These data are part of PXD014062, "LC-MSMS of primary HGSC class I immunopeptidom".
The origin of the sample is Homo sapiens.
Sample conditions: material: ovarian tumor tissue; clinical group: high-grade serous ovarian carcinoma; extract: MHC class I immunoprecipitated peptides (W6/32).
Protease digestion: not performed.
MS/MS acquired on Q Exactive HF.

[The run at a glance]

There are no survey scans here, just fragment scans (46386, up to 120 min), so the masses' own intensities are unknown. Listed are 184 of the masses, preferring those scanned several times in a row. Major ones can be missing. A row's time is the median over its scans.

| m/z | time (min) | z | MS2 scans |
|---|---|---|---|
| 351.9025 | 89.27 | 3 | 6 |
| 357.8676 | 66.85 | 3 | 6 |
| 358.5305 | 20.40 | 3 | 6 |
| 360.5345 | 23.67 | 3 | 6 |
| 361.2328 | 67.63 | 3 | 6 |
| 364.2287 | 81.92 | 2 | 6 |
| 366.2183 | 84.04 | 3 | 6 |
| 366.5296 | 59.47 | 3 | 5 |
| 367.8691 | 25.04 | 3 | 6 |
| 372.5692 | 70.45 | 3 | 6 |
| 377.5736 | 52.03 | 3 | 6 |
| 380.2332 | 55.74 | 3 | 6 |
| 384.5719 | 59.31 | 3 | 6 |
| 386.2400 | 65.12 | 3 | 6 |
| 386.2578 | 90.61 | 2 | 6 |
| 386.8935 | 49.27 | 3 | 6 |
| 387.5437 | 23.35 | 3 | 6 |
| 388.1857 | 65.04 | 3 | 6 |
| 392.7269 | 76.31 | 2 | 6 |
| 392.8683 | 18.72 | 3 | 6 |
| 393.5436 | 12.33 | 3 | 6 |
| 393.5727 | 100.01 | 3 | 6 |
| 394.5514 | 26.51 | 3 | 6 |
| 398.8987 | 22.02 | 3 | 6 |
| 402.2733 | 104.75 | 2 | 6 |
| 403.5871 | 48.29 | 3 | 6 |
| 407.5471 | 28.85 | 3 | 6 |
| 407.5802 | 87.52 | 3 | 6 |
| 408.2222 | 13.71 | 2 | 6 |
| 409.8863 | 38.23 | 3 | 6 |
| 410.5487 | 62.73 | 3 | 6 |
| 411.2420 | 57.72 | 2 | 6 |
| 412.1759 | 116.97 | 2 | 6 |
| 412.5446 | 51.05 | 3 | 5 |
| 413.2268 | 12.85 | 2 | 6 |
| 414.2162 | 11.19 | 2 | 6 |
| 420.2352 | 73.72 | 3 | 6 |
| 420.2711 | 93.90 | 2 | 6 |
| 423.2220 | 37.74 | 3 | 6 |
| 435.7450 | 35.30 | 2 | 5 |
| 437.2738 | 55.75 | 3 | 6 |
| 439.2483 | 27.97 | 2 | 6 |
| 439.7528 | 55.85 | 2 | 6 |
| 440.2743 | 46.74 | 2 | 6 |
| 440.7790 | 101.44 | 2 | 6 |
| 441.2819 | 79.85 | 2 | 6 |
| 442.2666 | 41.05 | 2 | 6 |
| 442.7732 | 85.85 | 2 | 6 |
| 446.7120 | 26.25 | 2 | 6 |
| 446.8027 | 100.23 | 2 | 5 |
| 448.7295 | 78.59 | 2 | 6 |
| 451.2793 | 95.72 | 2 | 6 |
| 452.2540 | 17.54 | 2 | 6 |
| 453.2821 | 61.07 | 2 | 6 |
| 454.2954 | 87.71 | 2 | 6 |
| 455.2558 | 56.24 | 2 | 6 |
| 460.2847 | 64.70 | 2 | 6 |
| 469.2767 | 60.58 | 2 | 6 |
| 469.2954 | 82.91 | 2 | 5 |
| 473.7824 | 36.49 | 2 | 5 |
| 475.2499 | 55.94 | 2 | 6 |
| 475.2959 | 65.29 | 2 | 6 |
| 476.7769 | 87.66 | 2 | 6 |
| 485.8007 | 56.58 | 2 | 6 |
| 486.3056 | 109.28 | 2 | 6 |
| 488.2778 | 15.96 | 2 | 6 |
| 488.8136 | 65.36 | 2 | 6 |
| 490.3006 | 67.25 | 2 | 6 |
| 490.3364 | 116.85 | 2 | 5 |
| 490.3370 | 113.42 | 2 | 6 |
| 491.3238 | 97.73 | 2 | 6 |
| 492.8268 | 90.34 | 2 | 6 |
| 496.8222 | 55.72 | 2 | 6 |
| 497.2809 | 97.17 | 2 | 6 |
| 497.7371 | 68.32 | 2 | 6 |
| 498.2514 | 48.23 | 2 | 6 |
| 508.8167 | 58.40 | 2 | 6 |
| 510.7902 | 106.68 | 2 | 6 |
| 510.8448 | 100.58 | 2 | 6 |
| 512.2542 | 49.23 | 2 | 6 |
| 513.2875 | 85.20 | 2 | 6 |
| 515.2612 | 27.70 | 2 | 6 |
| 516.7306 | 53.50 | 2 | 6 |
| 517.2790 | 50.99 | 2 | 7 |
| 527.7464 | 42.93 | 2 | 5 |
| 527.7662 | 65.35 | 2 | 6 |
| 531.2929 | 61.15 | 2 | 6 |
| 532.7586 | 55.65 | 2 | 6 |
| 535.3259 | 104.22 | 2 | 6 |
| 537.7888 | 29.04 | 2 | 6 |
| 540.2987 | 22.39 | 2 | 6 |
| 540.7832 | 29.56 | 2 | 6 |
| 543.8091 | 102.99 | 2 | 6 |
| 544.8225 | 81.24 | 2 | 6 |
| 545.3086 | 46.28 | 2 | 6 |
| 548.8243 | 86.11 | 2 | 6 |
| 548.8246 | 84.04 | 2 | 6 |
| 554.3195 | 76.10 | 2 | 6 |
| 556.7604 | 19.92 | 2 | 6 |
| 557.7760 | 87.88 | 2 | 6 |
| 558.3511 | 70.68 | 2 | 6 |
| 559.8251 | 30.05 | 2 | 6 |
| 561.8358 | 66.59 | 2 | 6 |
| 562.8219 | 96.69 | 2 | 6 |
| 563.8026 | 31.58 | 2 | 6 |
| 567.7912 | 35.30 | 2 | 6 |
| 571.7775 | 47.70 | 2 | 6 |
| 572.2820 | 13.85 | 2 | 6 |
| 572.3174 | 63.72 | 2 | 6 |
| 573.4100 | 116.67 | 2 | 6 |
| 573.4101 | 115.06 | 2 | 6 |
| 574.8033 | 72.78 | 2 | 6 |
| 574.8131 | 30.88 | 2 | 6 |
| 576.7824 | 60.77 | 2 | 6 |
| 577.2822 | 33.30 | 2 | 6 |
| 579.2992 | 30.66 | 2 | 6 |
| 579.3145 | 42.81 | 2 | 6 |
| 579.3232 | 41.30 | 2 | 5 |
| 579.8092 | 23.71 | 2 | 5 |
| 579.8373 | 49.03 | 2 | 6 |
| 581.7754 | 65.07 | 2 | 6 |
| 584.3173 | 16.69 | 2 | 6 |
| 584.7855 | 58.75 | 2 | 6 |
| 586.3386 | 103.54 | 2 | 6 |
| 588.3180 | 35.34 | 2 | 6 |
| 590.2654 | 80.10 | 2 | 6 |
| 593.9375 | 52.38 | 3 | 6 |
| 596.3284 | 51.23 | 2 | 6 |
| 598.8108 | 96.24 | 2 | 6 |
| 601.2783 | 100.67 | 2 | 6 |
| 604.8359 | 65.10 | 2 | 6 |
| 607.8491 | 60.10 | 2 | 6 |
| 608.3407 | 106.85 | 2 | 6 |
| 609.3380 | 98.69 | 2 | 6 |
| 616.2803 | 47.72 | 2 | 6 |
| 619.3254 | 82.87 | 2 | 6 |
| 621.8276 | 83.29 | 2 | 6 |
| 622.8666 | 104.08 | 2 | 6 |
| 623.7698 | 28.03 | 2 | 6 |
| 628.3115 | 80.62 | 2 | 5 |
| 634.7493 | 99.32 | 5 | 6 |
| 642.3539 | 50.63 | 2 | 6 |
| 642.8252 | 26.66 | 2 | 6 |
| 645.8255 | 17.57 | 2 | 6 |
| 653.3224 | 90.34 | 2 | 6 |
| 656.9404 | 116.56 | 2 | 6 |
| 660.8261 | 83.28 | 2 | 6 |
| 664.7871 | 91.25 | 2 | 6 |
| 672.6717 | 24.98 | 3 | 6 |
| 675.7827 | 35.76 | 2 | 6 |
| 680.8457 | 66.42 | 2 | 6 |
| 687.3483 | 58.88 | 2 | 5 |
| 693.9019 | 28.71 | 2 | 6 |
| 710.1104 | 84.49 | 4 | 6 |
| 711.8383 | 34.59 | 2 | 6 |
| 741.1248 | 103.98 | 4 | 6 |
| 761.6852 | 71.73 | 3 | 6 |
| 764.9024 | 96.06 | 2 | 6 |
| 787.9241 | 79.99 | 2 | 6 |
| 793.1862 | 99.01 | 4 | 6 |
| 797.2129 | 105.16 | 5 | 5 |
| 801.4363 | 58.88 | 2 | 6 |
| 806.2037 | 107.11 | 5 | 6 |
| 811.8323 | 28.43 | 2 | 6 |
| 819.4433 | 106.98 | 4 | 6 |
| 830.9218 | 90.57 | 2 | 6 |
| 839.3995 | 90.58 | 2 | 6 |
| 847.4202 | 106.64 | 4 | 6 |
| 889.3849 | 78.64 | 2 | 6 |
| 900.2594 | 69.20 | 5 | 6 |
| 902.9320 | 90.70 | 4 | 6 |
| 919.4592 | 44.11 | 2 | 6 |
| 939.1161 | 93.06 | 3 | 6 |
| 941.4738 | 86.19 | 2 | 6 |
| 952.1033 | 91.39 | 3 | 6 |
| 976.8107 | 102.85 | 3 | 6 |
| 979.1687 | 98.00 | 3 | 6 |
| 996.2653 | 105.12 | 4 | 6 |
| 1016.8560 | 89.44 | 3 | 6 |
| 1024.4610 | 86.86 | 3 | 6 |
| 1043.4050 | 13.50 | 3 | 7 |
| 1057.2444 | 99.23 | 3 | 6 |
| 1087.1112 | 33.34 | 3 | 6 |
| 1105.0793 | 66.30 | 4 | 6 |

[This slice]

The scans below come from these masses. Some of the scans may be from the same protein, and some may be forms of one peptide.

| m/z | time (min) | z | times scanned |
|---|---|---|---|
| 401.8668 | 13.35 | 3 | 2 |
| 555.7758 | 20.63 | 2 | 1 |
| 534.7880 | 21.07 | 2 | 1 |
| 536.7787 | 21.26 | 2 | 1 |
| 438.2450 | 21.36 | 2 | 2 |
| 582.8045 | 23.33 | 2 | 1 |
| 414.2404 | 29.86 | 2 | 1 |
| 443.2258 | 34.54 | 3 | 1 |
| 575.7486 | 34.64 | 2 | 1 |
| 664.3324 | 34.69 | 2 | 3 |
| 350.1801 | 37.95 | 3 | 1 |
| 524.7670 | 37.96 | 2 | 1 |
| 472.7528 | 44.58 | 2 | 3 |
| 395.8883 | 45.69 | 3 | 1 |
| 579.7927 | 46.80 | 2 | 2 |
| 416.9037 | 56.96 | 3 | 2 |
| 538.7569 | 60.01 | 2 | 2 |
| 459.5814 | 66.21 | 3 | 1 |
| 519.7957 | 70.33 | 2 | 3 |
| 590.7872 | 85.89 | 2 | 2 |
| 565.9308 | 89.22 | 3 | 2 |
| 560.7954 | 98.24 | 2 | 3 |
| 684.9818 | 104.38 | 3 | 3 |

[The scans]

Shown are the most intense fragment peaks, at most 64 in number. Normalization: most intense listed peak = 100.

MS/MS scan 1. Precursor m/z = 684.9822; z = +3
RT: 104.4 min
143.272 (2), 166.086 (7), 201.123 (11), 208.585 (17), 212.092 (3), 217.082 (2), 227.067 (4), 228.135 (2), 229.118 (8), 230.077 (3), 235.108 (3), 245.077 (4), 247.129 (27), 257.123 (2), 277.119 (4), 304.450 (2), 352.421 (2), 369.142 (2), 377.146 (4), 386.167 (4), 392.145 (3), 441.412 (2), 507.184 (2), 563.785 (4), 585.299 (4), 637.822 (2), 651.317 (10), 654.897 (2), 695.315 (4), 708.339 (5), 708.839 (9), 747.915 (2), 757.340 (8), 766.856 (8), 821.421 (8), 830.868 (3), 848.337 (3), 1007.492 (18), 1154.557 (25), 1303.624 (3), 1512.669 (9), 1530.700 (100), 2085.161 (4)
Peptide candidates:
- AANEKAVHADFFNDFEDL (prob. 99%)
Source protein: COP9 signalosome complex subunit 9 (COPS9, Q8WXC6)
Peak annotations:
1530.700,b14
247.129,y2
1154.557,b11
1007.492,b10
651.317,b12²⁺
229.118,y2-H2O
757.340,b14-NH3²⁺
821.421,b8
708.339,b13²⁺
377.146,int(FND)
227.067,int(ED-H2O)
585.299,b6
245.077,int(ED)
386.167,b4
277.119,int(FE)
392.145,int(DFE)
830.868,b15-NH3²⁺
230.077,int(ND)
369.142,b4-NH3
217.082,int(ED-CO)
257.123,b3

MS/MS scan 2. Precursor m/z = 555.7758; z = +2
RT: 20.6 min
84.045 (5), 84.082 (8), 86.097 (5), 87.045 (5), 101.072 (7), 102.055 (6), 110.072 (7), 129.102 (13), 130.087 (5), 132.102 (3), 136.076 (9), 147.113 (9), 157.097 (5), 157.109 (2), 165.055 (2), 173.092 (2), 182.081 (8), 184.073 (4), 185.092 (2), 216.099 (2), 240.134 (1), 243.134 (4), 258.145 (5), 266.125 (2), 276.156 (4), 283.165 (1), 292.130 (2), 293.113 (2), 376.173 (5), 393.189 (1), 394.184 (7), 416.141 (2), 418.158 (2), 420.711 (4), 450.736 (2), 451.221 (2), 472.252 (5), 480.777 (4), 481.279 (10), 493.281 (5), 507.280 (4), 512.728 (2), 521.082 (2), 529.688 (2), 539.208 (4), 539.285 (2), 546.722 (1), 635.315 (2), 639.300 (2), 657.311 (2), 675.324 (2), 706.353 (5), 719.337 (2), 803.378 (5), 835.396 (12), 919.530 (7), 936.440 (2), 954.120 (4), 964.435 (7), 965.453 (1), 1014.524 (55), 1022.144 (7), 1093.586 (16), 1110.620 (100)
Peptide candidates:
- RVTDYAEEK (prob. 99%)
Source protein: Huntingtin-interacting protein K (HYPK, Q9NX55)
Peak annotations:
129.102,y1-H2O
835.396,b7
147.113,y1
136.076,immonium Y
84.082,immonium K-NH3
964.435,b8
102.055,immonium E
258.145,y2-H2O
84.045,immonium E-H2O
130.087,y1-NH3
472.252,b4
706.353,b6
276.156,y2
639.300,y5
936.440,y8-H2O
635.315,b5
Likely also present: HQQPPSQQY/2 at m/z 556.76, with y1 182.081, b2 266.125, b3 394.184, b6 675.324, y6 719.337, b7 803.378

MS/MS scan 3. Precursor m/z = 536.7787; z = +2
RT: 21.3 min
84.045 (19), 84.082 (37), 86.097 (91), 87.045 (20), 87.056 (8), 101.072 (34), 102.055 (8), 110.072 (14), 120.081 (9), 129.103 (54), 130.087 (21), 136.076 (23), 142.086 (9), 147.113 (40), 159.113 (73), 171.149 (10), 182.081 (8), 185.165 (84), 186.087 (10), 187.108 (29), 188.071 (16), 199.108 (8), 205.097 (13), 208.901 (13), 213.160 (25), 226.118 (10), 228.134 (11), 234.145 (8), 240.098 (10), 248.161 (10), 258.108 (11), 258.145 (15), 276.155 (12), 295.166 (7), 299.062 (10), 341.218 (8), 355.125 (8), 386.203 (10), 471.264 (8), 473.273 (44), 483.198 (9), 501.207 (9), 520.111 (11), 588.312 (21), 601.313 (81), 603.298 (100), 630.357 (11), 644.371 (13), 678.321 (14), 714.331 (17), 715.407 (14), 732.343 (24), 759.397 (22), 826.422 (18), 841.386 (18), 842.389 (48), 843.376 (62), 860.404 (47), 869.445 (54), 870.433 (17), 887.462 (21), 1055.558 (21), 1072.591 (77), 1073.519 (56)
Peptide candidates:
- IVQEPTEEK (prob. 95%)
Source protein: P antigen family member 2 (PAGE2, Q7Z2X7) (or a close relative)
Peak annotations:
603.298,y5
86.097,immonium L/I
185.165,a2
843.376,y7-NH3
129.103,y1-H2O
842.389,y7-H2O
860.404,y7
147.113,y1
84.082,immonium K-NH3
101.072,immonium Q
213.160,b2
732.343,y6
130.087,y1-NH3
84.045,immonium E-H2O
714.331,y6-H2O
258.145,y2-H2O
276.155,y2
341.218,b3
102.055,immonium E

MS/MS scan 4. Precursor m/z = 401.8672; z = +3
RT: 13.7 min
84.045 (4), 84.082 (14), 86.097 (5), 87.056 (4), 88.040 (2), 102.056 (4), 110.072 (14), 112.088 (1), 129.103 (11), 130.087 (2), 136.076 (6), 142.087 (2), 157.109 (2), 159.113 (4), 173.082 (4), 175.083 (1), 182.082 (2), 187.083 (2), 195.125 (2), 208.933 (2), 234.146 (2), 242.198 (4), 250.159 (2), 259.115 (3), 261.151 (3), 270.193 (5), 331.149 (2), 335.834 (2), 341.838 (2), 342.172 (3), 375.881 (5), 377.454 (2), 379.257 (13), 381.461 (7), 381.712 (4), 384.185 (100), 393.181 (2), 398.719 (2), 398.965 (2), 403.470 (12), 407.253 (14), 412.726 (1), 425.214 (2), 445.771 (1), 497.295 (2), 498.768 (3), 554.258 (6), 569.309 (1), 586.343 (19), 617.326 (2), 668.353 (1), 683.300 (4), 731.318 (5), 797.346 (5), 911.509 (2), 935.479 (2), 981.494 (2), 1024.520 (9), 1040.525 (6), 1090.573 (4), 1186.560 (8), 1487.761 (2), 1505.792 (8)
Peptide candidates:
- RIHNEERSY (prob. 99%)
Source protein: Zinc finger protein 845 (ZNF845, Q96IR2) (or a close relative)
Peak annotations:
407.253,b3
110.072,immonium H
379.257,a3
554.258,y4
136.076,immonium Y
86.097,immonium L/I
797.346,y6
270.193,b2
683.300,y5
87.056,immonium N
84.045,immonium E-H2O
102.056,immonium E
242.198,a2
261.151,b4²⁺
425.214,y3
182.082,y1
195.125,b3-H2O²⁺
935.479,b7
112.088,immonium R-NH3

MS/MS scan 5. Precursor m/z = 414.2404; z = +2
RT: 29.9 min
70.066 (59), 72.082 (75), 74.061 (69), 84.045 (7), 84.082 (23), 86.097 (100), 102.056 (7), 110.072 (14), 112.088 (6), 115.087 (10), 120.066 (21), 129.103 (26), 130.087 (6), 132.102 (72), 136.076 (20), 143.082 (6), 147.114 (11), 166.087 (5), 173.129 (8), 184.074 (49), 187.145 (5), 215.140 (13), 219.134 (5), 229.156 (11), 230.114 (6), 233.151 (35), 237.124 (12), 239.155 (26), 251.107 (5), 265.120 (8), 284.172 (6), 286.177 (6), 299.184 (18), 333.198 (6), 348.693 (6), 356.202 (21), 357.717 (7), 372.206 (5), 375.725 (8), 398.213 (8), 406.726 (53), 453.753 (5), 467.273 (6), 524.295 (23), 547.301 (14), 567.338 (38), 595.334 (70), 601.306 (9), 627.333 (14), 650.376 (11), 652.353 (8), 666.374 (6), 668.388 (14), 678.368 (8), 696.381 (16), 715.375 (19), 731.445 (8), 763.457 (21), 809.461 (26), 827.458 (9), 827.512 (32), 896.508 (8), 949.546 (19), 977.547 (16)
Peptide candidates:
- AARPAGATL (prob. 99%)
Source protein: Receptor tyrosine-protein kinase erbB-2 (ERBB2, P04626)
Peak annotations:
86.097,immonium L/I
132.102,y1
595.334,b7
74.061,immonium T
70.066,immonium P
567.338,a7
233.151,y2
524.295,b6
299.184,b3
696.381,b8
668.388,a8
215.140,y2-H2O
115.087,a2
678.368,b8-H2O
467.273,b5
230.114,int(GAT)
348.693,b8²⁺
112.088,immonium R-NH3
286.177,y3-H2O
143.082,b2

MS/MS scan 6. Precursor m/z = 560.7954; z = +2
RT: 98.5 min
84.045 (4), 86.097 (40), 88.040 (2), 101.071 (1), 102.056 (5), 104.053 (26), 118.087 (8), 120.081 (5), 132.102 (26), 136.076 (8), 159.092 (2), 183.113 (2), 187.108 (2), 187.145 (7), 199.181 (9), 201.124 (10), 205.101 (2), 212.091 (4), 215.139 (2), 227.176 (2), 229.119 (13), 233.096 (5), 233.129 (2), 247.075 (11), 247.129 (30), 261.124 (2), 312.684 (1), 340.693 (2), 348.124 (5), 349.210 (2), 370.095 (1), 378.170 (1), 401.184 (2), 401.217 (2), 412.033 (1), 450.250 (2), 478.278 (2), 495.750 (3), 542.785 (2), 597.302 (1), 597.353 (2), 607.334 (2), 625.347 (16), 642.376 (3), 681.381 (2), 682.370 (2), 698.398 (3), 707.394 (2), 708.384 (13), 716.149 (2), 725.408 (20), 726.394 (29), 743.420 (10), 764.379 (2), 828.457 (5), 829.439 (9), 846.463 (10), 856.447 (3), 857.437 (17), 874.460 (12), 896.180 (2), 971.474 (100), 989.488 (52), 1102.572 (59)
Peptide candidates:
- QPRLFTMDL (prob. 95%)
Source protein: Transformation/transcription domain-associated protein (TRRAP, Q9Y4A5)
Peak annotations:
971.474,b8-H2O
989.488,b8
86.097,immonium L/I
247.129,y2
726.394,b6-NH3
104.053,immonium M
132.102,y1
725.408,b6-H2O
857.437,b7-NH3
625.347,b5-NH3
229.119,y2-H2O
874.460,b7
247.075,int(MD)
846.463,a7
743.420,b6
348.124,int(TMD)
233.096,int(TM)
120.081,immonium F
84.045,immonium Q-NH3
642.376,b5
856.447,b7-H2O
478.278,b4-NH3
205.101,int(TM-CO)
88.040,immonium D
101.071,a1
378.170,y3
312.684,b5-H2O²⁺

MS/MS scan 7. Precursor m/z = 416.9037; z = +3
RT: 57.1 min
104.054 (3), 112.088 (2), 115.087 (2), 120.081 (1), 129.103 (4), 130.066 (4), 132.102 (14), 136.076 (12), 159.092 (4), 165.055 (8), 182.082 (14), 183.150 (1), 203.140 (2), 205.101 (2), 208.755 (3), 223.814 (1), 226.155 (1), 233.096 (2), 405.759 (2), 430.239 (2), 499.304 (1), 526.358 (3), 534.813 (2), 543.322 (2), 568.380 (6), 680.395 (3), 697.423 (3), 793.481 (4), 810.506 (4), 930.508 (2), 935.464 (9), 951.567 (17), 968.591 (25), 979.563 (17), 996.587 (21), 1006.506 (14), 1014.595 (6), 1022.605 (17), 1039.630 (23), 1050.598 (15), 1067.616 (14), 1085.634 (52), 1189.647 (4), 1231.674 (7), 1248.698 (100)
Peptide candidates:
- RVRRELWAY (prob. 99%)
Source protein: Methionine synthase (MTR, Q99707)
Peak annotations:
1248.698,precursor
968.591,a7
1039.630,a8
996.587,b7
979.563,b7-NH3
1050.598,b8-NH3
1067.616,b8
182.082,y1
136.076,immonium Y
568.380,b4
793.481,b6-NH3
159.092,immonium W
810.506,b6
697.423,b5
680.395,b5-NH3
112.088,immonium R-NH3
405.759,b6²⁺

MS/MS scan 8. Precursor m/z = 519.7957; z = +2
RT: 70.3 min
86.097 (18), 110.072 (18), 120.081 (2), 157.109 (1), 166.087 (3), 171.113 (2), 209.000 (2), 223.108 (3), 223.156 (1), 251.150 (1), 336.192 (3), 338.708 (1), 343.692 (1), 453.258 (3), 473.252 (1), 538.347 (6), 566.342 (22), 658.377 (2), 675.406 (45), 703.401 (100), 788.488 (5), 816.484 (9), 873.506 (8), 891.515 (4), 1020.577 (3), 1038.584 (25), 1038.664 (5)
Peptide candidates:
- RPAQLHIGF (prob. 99%)
Source protein: Ubiquitin-like modifier-activating enzyme 1 (UBA1, P22314)
Peak annotations:
703.401,b6
675.406,a6
1038.584,precursor
566.342,b5
110.072,immonium H
86.097,immonium L/I
816.484,b7
873.506,b8
538.347,a5
788.488,a7
223.108,y2
166.087,y1
453.258,b4
336.192,y3
171.113,int(IG)
120.081,immonium F
251.150,int(LH)
223.156,int(LH-CO)
473.252,y4
343.692,b6-NH3²⁺

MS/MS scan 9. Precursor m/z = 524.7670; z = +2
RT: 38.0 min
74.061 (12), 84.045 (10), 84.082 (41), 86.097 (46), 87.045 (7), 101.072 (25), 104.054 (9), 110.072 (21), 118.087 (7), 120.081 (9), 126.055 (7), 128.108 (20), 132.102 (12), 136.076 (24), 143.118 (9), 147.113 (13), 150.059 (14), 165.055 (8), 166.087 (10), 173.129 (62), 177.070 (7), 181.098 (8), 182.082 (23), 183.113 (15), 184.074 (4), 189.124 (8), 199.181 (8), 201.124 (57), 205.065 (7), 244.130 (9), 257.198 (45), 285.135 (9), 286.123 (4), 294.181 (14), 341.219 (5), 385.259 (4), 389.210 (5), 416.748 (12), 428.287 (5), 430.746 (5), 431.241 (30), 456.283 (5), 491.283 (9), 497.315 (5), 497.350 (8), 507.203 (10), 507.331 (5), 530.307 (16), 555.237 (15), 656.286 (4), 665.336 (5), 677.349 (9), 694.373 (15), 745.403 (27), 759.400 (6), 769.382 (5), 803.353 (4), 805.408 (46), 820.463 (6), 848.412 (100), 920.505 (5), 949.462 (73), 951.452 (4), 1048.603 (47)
Peptide candidates:
- VTCSQVHFK (prob. 99%)
Source protein: Protein zwilch homolog (ZWILCH, Q9H900)
Peak annotations:
848.412,y7
949.462,y8
173.129,a2
201.124,b2
84.082,immonium K-NH3
431.241,y3
745.403,y6
101.072,immonium Q
110.072,immonium H
530.307,y4
183.113,b2-H2O
294.181,y2
147.113,y1
74.061,immonium T
84.045,immonium Q-NH3
285.135,int(HF)
120.081,immonium F
205.065,int(TC)
177.070,int(TC-CO)
286.123,b3-H2O

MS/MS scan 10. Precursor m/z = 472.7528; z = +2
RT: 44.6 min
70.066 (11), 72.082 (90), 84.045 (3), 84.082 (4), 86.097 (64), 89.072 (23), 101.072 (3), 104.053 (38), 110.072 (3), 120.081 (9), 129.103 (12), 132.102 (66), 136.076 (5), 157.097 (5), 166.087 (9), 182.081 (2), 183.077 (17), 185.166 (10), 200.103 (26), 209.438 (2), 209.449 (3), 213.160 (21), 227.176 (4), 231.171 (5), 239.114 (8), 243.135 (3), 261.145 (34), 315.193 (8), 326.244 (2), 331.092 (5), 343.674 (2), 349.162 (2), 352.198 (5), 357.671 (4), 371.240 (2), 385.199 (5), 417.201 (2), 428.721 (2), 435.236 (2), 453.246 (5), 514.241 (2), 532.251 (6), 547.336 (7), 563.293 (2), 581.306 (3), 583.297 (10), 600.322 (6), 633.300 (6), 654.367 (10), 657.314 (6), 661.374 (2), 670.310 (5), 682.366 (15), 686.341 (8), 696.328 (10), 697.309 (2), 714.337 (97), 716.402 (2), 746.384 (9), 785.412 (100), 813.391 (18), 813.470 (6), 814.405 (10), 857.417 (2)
Peptide candidates:
- MPRNGTGVL (prob. 99%)
Source protein: ATP-dependent RNA helicase DDX18 (DDX18, Q9NVP1)
Peak annotations:
785.412,a8
714.337,b7
72.082,immonium V
132.102,y1
86.097,immonium L/I
104.053,immonium M
213.160,y2-H2O
813.391,b8
129.103,int(GV-CO)
70.066,immonium P
583.297,int(PRNGTG)
696.328,b7-H2O
686.341,a7
657.314,b6
813.470,y8
385.199,b3
231.171,y2
157.097,int(GV)
357.671,b7²⁺
349.162,b7-NH3²⁺
697.309,b7-NH3
716.402,y7

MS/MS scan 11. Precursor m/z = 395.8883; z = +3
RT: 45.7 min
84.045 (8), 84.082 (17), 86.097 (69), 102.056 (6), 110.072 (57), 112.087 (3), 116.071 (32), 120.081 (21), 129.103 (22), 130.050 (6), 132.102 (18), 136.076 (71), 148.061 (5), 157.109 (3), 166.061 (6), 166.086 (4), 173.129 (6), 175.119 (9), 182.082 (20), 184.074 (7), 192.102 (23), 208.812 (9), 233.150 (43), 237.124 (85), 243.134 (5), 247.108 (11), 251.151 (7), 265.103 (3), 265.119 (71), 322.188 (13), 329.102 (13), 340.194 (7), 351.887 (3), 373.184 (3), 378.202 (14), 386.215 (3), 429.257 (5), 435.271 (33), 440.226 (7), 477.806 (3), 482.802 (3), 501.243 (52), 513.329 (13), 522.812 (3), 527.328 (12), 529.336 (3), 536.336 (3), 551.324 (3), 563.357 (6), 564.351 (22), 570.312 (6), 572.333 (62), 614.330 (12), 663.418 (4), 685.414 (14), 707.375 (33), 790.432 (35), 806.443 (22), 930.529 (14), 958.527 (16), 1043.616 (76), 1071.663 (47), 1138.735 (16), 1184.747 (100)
Peptide candidates:
- RTQDIHIFR (prob. 99%)
Source protein: Probable phospholipid-transporting ATPase IIB (ATP9B, O43861)
Peak annotations:
86.097,immonium L/I
572.333,y4
110.072,immonium H
501.243,b4
435.271,y3
120.081,immonium F
685.414,y5
322.188,y2
614.330,b5
175.119,y1
84.045,immonium Q-NH3
157.109,y1-H2O
386.215,b3
112.087,immonium R-NH3

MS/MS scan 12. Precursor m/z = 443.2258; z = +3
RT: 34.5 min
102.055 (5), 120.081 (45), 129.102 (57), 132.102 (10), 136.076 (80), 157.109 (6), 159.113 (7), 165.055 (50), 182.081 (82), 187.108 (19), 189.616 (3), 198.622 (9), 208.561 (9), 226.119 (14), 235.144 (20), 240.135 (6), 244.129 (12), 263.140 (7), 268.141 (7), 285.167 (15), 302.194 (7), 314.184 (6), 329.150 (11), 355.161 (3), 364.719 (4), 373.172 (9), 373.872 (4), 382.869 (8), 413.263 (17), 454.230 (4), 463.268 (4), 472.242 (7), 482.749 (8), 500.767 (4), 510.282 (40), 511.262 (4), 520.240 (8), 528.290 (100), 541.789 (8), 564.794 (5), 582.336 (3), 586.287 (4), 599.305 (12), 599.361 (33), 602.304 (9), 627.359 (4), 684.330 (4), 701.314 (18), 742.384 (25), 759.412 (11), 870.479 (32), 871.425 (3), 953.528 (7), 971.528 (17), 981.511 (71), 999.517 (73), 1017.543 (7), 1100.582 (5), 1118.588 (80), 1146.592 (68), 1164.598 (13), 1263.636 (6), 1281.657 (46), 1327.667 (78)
Peptide candidates:
- RQKDVDKEFY (prob. 99%)
Source protein: Ceruloplasmin (CP, P00450)
Peak annotations:
528.290,b4
182.081,y1
1118.588,a9
136.076,immonium Y
1327.667,precursor
999.517,b8
981.511,b8-H2O
1146.592,b9
120.081,immonium F
510.282,b4-H2O
599.361,a5
870.479,b7
742.384,b6
701.314,y5
413.263,b3
971.528,a8
285.167,b2
244.129,int(KD)
329.150,y2
373.172,int(DKE)
198.622,b3-NH3²⁺
520.240,int(DKEF)
472.242,int(VDKE)
268.141,b2-NH3
314.184,b5²⁺
564.794,b9-H2O²⁺
102.055,immonium E
627.359,b5
586.287,y4
511.262,b4-NH3
355.161,int(DKE-H2O)

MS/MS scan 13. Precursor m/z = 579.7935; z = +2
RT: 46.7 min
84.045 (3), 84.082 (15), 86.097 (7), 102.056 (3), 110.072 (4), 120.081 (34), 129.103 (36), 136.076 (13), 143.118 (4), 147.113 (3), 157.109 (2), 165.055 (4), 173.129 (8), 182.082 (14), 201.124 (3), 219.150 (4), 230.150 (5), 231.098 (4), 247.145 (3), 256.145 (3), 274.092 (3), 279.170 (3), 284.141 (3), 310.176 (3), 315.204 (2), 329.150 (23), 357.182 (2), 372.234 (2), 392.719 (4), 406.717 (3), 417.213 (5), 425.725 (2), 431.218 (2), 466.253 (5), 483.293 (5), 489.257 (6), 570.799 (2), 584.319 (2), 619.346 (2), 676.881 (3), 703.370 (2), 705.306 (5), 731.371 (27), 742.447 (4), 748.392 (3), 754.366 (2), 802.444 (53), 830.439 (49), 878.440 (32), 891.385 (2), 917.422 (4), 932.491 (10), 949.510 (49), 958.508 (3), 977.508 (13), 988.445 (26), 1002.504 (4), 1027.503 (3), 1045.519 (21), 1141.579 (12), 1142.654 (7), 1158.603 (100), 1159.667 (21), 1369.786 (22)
Peptide candidates:
- RSKETEVFY (prob. 99%)
Source protein: Endothelial PAS domain-containing protein 1 (EPAS1, Q99814)
Peak annotations:
802.444,a7
830.439,b7
949.510,a8
120.081,immonium F
731.371,b6
329.150,y2
84.082,immonium K-NH3
182.082,y1
977.508,b8
136.076,immonium Y
489.257,b8²⁺
406.717,b7-H2O²⁺
84.045,immonium E-H2O
102.056,immonium E
357.182,b6-H2O²⁺
584.319,b5-H2O
372.234,b3

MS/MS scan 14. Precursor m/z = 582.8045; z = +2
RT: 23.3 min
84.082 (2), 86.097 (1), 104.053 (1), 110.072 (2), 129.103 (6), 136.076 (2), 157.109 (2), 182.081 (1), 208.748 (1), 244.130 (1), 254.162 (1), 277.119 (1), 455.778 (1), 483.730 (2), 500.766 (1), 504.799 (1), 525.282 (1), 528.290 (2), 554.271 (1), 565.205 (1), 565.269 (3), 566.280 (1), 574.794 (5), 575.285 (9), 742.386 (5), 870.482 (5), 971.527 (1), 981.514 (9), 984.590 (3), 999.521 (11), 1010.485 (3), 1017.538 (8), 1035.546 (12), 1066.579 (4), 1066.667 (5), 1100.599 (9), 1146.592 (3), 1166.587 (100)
Relative to scan 12, the neutral mass is about 163.06 Da lighter. The peaks in common include scan 12's b4, b6, b7 and b8.
Peptide candidates:
- RQKDVDKEF (prob. 90%)
Source protein: Ceruloplasmin (CP, P00450)
Peak annotations:
999.521,b8
981.514,b8-H2O
870.482,b7
742.386,b6
84.082,immonium K-NH3
528.290,b4
277.119,y2-H2O
971.527,a8

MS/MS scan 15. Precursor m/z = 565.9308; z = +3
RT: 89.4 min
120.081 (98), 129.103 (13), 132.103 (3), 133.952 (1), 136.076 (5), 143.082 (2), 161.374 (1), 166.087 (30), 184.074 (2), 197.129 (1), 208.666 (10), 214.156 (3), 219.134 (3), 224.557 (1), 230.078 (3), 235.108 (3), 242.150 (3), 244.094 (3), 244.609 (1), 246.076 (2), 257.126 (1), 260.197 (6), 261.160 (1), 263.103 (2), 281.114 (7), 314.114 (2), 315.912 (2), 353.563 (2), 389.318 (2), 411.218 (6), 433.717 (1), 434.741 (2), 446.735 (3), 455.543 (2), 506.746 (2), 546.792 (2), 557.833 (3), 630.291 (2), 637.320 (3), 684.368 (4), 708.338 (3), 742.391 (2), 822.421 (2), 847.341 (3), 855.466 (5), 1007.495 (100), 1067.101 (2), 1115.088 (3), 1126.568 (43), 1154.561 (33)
Compared with scan 1, the neutral mass is about 357.15 Da lighter. The peaks in common include that scan's b3, b10, b11 and b13²⁺.
Peptide candidates:
- AANEKAVHADFFNDF (prob. 99%)
Source protein: COP9 signalosome complex subunit 9 (COPS9, Q8WXC6)
Peak annotations:
1007.495,b10
120.081,immonium F
1126.568,a11
1154.561,b11
166.087,y1
281.114,y2
411.218,b8²⁺
684.368,b7
708.338,b13²⁺
230.078,int(ND)
244.094,int(NE)
446.735,b9²⁺
263.103,y2-H2O
143.082,b2
257.126,b3

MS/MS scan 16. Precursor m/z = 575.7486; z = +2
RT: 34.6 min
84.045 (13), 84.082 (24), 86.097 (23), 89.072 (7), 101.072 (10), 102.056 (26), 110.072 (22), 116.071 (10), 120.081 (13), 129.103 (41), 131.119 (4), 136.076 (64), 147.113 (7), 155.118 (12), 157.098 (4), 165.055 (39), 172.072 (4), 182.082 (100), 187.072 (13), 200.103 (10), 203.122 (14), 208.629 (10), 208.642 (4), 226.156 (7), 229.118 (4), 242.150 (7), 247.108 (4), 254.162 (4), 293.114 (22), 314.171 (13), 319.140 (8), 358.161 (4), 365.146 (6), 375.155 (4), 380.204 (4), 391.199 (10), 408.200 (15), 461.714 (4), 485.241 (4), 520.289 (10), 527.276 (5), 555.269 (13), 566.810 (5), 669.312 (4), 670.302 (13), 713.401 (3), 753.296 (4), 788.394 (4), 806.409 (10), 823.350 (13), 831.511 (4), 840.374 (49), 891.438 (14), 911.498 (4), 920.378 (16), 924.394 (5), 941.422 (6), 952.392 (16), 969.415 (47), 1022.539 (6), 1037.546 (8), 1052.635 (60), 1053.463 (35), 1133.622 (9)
Peptide candidates:
- AQAHFNNGEY (prob. 99%)
Source protein: Tetratricopeptide repeat protein 32 (TTC32, Q5I0X7)
Peak annotations:
182.082,y1
136.076,immonium Y
840.374,b8
969.415,b9
102.056,immonium E
110.072,immonium H
293.114,y2-H2O
952.392,b9-NH3
408.200,b4
823.350,b8-NH3
84.045,immonium E-H2O
187.072,int(GE)
555.269,b5
120.081,immonium F
101.072,immonium Q
200.103,b2
941.422,a9
527.276,a5
669.312,b6
380.204,a4
172.072,int(NG)

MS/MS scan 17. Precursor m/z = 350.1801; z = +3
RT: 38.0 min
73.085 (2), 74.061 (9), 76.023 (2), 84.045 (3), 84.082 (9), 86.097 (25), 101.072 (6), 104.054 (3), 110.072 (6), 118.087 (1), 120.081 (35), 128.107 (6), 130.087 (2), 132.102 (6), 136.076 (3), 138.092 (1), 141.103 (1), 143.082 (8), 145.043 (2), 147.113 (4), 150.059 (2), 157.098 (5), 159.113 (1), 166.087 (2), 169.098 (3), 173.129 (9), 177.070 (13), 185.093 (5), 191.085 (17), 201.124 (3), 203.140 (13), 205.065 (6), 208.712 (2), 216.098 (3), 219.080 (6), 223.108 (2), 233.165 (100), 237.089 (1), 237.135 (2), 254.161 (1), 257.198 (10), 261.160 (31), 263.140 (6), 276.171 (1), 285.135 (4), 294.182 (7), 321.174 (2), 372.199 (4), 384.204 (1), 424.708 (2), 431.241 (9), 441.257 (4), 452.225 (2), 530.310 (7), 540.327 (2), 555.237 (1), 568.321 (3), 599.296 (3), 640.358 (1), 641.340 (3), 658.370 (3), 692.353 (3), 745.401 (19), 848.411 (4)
The same neutral mass as scan 9, in a different charge state and at about the same time. Recurring here: scan 9's b2, y1, y2, y3, y4, y6 and y7.
Peptide candidates:
- VTCSQVHFK (prob. 99%)
Source protein: Protein zwilch homolog (ZWILCH, Q9H900)
Peak annotations:
120.081,immonium F
745.401,y6
74.061,y1²⁺
431.241,y3
84.082,immonium K-NH3
173.129,a2
530.310,y4
294.182,y2
110.072,immonium H
101.072,immonium Q
848.411,y7
147.113,y1
201.124,b2
658.370,y5
84.045,immonium Q-NH3
641.340,y5-NH3
452.225,int(SQVH)
130.087,y1-NH3
321.174,y5-NH3²⁺
424.708,y7²⁺
276.171,y2-H2O
384.204,int(VHF)

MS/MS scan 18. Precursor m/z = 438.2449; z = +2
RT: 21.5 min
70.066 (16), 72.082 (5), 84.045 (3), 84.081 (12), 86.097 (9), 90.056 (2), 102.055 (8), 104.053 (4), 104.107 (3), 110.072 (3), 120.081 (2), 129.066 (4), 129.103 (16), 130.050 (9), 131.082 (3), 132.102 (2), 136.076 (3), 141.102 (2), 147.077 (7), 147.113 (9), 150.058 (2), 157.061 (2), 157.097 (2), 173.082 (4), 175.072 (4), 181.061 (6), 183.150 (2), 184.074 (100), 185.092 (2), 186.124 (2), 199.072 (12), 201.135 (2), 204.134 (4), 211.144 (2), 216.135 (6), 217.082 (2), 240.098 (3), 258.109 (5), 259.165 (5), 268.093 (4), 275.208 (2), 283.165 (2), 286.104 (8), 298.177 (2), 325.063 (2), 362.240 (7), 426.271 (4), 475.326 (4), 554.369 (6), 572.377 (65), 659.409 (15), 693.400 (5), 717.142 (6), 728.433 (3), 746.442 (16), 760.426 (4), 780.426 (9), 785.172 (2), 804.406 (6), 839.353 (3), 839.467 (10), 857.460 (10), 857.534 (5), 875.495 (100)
Peptide candidates:
- [Acetyl]-SSSPLSKK (prob. 99%)
Source protein: Ubiquitin-like modifier-activating enzyme 1 (UBA1, P22314)
Peak annotations:
572.377,y5
746.442,y7
129.103,y1-H2O
70.066,immonium P
659.409,y6
199.072,b2-H2O
84.081,immonium K-NH3
130.050,b1
147.113,y1
86.097,immonium L/I
286.104,b3-H2O
102.055,a1
362.240,y3
554.369,y5-H2O
426.271,int(PLSK)
475.326,y4
728.433,y7-H2O
298.177,int(SPL)
275.208,y2
217.082,b2

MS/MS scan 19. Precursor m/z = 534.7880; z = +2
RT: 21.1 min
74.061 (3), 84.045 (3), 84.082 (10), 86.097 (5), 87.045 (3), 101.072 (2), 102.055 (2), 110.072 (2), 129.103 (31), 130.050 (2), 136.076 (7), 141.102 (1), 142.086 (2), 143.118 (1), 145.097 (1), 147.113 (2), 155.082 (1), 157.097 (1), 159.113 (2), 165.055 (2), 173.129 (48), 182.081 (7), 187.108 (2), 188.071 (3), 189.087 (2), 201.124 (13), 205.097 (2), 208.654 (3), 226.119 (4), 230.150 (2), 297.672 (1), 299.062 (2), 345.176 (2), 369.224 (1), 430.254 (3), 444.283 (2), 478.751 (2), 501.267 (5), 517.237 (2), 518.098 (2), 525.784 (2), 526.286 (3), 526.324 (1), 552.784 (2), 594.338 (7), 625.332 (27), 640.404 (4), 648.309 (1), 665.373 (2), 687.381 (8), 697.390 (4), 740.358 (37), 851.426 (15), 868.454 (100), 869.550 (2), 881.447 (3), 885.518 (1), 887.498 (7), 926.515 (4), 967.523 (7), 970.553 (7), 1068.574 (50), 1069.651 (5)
Peptide candidates:
- TVKDSRTVY (prob. 99%)
Source protein: T-complex protein 1 subunit beta (CCT2, P78371)
Peak annotations:
868.454,y7
1068.574,precursor
173.129,a2
740.358,y6
625.332,y5
851.426,y7-NH3
201.124,b2
84.082,immonium K-NH3
687.381,b6
967.523,y8
887.498,b8
136.076,immonium Y
182.081,y1
74.061,a1
525.784,precursor-H2O²⁺

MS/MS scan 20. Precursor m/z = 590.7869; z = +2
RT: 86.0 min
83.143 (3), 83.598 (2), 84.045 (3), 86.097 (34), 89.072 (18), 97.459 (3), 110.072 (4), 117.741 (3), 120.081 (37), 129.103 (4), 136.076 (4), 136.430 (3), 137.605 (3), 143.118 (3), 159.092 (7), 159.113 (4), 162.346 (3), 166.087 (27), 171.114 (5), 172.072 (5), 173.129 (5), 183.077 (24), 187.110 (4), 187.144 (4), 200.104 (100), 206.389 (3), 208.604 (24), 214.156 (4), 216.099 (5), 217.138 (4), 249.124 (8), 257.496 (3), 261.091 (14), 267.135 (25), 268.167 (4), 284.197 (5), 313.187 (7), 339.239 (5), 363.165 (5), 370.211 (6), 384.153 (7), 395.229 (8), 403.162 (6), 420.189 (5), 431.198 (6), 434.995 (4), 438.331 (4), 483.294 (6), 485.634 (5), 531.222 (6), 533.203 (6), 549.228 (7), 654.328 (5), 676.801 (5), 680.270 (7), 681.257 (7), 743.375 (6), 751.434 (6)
Peptide candidates:
- AQIGLMEGNTF (prob. 99%)
Source protein: Transformation/transcription domain-associated protein (TRRAP, Q9Y4A5)
Peak annotations:
200.104,b2
120.081,immonium F
86.097,immonium L/I
166.087,y1
267.135,y2
183.077,b2-NH3
261.091,int(ME)
249.124,y2-H2O
681.257,y6-NH3
549.228,y5-H2O
680.270,y6-H2O
313.187,b3
743.375,b7
431.198,int(GLME)
483.294,b5
370.211,b4
172.072,int(GN)
171.114,int(IG)
420.189,y4-H2O
216.099,int(NT)
284.197,int(IGL)
363.165,y3-H2O
143.118,int(IG-CO)
84.045,immonium E-H2O

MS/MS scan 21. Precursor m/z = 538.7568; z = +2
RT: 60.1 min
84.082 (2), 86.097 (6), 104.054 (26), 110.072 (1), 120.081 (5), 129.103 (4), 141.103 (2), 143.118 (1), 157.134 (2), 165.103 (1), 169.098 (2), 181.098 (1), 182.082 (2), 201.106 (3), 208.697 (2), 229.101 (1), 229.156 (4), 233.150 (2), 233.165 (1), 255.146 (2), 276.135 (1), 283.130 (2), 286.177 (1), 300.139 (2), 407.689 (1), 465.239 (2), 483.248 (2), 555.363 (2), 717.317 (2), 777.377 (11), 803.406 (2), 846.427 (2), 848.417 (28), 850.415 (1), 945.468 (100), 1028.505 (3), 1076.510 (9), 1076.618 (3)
Peptide candidates:
- MPASAADFGPL (prob. 95%)
Source protein: Immediate early response gene 5-like protein (IER5L, Q5T953)
Peak annotations:
945.468,y10
848.417,y9
104.054,immonium M
777.377,y8
1076.510,precursor
86.097,immonium L/I
120.081,immonium F
229.156,y2
201.106,a2
141.103,int(PA-CO)
169.098,int(PA)
300.139,b3
229.101,b2
286.177,y3

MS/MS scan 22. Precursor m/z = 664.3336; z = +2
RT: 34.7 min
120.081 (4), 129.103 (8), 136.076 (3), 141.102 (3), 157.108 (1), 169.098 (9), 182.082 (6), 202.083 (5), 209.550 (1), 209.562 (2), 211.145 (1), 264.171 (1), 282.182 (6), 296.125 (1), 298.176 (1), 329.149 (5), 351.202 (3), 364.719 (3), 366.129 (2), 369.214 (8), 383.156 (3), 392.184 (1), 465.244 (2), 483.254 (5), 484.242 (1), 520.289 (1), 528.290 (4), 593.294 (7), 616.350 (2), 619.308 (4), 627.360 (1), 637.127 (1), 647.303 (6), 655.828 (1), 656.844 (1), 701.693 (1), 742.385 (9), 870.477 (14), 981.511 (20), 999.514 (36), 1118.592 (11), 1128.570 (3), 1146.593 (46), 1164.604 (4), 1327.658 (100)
The same neutral mass as scan 12, in a different charge state and at about the same time. The peaks in common include that scan's b4, b5, b6, b7, b8, b9, y1 and y2.
Peptide candidates:
- RQKDVDKEFY (prob. 99%)
Source protein: Ceruloplasmin (CP, P00450)
Peak annotations:
1327.658,precursor
1146.593,b9
999.514,b8
981.511,b8-H2O
870.477,b7
1118.592,a9
742.385,b6
182.082,y1
329.149,y2
120.081,immonium F
528.290,b4
1128.570,b9-H2O
136.076,immonium Y
655.828,precursor-NH3²⁺
627.360,b5
392.184,y6-NH3²⁺

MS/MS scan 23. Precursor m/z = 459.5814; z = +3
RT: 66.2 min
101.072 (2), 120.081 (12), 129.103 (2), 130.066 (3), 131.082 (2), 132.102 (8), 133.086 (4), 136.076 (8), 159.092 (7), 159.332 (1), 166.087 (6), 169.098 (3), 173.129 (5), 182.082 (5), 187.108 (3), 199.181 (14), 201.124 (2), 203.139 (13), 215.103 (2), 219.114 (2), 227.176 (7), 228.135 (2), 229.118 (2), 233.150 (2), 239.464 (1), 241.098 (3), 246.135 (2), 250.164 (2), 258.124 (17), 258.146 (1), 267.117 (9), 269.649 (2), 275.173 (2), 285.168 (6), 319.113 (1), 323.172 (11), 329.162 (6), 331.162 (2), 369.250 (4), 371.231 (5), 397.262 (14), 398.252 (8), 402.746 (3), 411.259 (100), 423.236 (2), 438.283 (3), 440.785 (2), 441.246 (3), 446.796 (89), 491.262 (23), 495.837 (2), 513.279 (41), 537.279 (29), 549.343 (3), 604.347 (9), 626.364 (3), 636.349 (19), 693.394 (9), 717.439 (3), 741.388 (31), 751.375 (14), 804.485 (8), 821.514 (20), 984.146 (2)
Peptide candidates:
- RQIDLDVNRTF (prob. 99%)
Source protein: USP6 N-terminal-like protein (USP6NL, Q92738)
Peak annotations:
513.279,b4
741.388,b6
537.279,y4
636.349,y5
751.375,y6
120.081,immonium F
398.252,b3
166.087,y1
285.168,b2
626.364,b5
423.236,y3
101.072,immonium Q

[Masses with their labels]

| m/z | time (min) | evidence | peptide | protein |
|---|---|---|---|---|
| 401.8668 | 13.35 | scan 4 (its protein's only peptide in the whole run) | RIHNEERSY | ZNF845 (or a close relative) (rests on one peptide) |
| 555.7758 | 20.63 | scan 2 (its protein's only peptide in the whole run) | RVTDYAEEK | HYPK (rests on one peptide) |
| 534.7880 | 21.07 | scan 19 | TVKDSRTVY | CCT2 |
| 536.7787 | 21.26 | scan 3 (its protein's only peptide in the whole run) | IVQEPTEEK | PAGE2 (or a close relative) (rests on one peptide) |
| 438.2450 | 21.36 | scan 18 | [Acetyl]-SSSPLSKK | UBA1 |
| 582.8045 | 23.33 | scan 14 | RQKDVDKEF | CP |
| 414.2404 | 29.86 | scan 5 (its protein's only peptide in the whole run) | AARPAGATL | ERBB2 (rests on one peptide) |
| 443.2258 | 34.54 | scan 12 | RQKDVDKEFY | CP |
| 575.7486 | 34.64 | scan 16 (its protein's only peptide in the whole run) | AQAHFNNGEY | TTC32 (rests on one peptide) |
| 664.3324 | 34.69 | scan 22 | RQKDVDKEFY | CP |
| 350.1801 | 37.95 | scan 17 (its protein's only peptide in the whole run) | VTCSQVHFK | ZWILCH (rests on one peptide) |
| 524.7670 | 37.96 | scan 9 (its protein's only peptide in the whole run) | VTCSQVHFK | ZWILCH (rests on one peptide) |
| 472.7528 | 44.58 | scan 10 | MPRNGTGVL | DDX18 |
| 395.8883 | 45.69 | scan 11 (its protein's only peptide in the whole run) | RTQDIHIFR | ATP9B (rests on one peptide) |
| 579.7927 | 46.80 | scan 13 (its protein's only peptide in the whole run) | RSKETEVFY | EPAS1 (rests on one peptide) |
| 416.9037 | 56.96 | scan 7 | RVRRELWAY | MTR |
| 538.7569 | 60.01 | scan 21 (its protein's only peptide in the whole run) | MPASAADFGPL | IER5L (rests on one peptide) |
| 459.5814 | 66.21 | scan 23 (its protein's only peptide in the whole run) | RQIDLDVNRTF | USP6NL (rests on one peptide) |
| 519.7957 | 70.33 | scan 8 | RPAQLHIGF | UBA1 |
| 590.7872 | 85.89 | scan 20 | AQIGLMEGNTF | TRRAP |
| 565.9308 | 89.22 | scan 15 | AANEKAVHADFFNDF | COPS9 |
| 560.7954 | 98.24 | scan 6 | QPRLFTMDL | TRRAP |
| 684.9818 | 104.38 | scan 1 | AANEKAVHADFFNDFEDL | COPS9 |

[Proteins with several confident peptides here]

- Scans 1 and 15: 2 peptides of COP9 signalosome complex subunit 9 (COPS9, Q8WXC6). These scans cover residues 33-50 of its 57 residues.
- Scans 6 and 20: 2 peptides of Transformation/transcription domain-associated protein (TRRAP, Q9Y4A5). These scans cover residues 1304-1314 and 1319-1327 of its 3859 residues.
- Scans 8 and 18: 2 peptides of Ubiquitin-like modifier-activating enzyme 1 (UBA1, P22314). These scans cover residues 2-9 and 325-333 of its 1058 residues.
- Scans 12, 14 and 22: 2 peptides of Ceruloplasmin (CP, P00450). These scans cover residues 570-579 of its 1065 residues.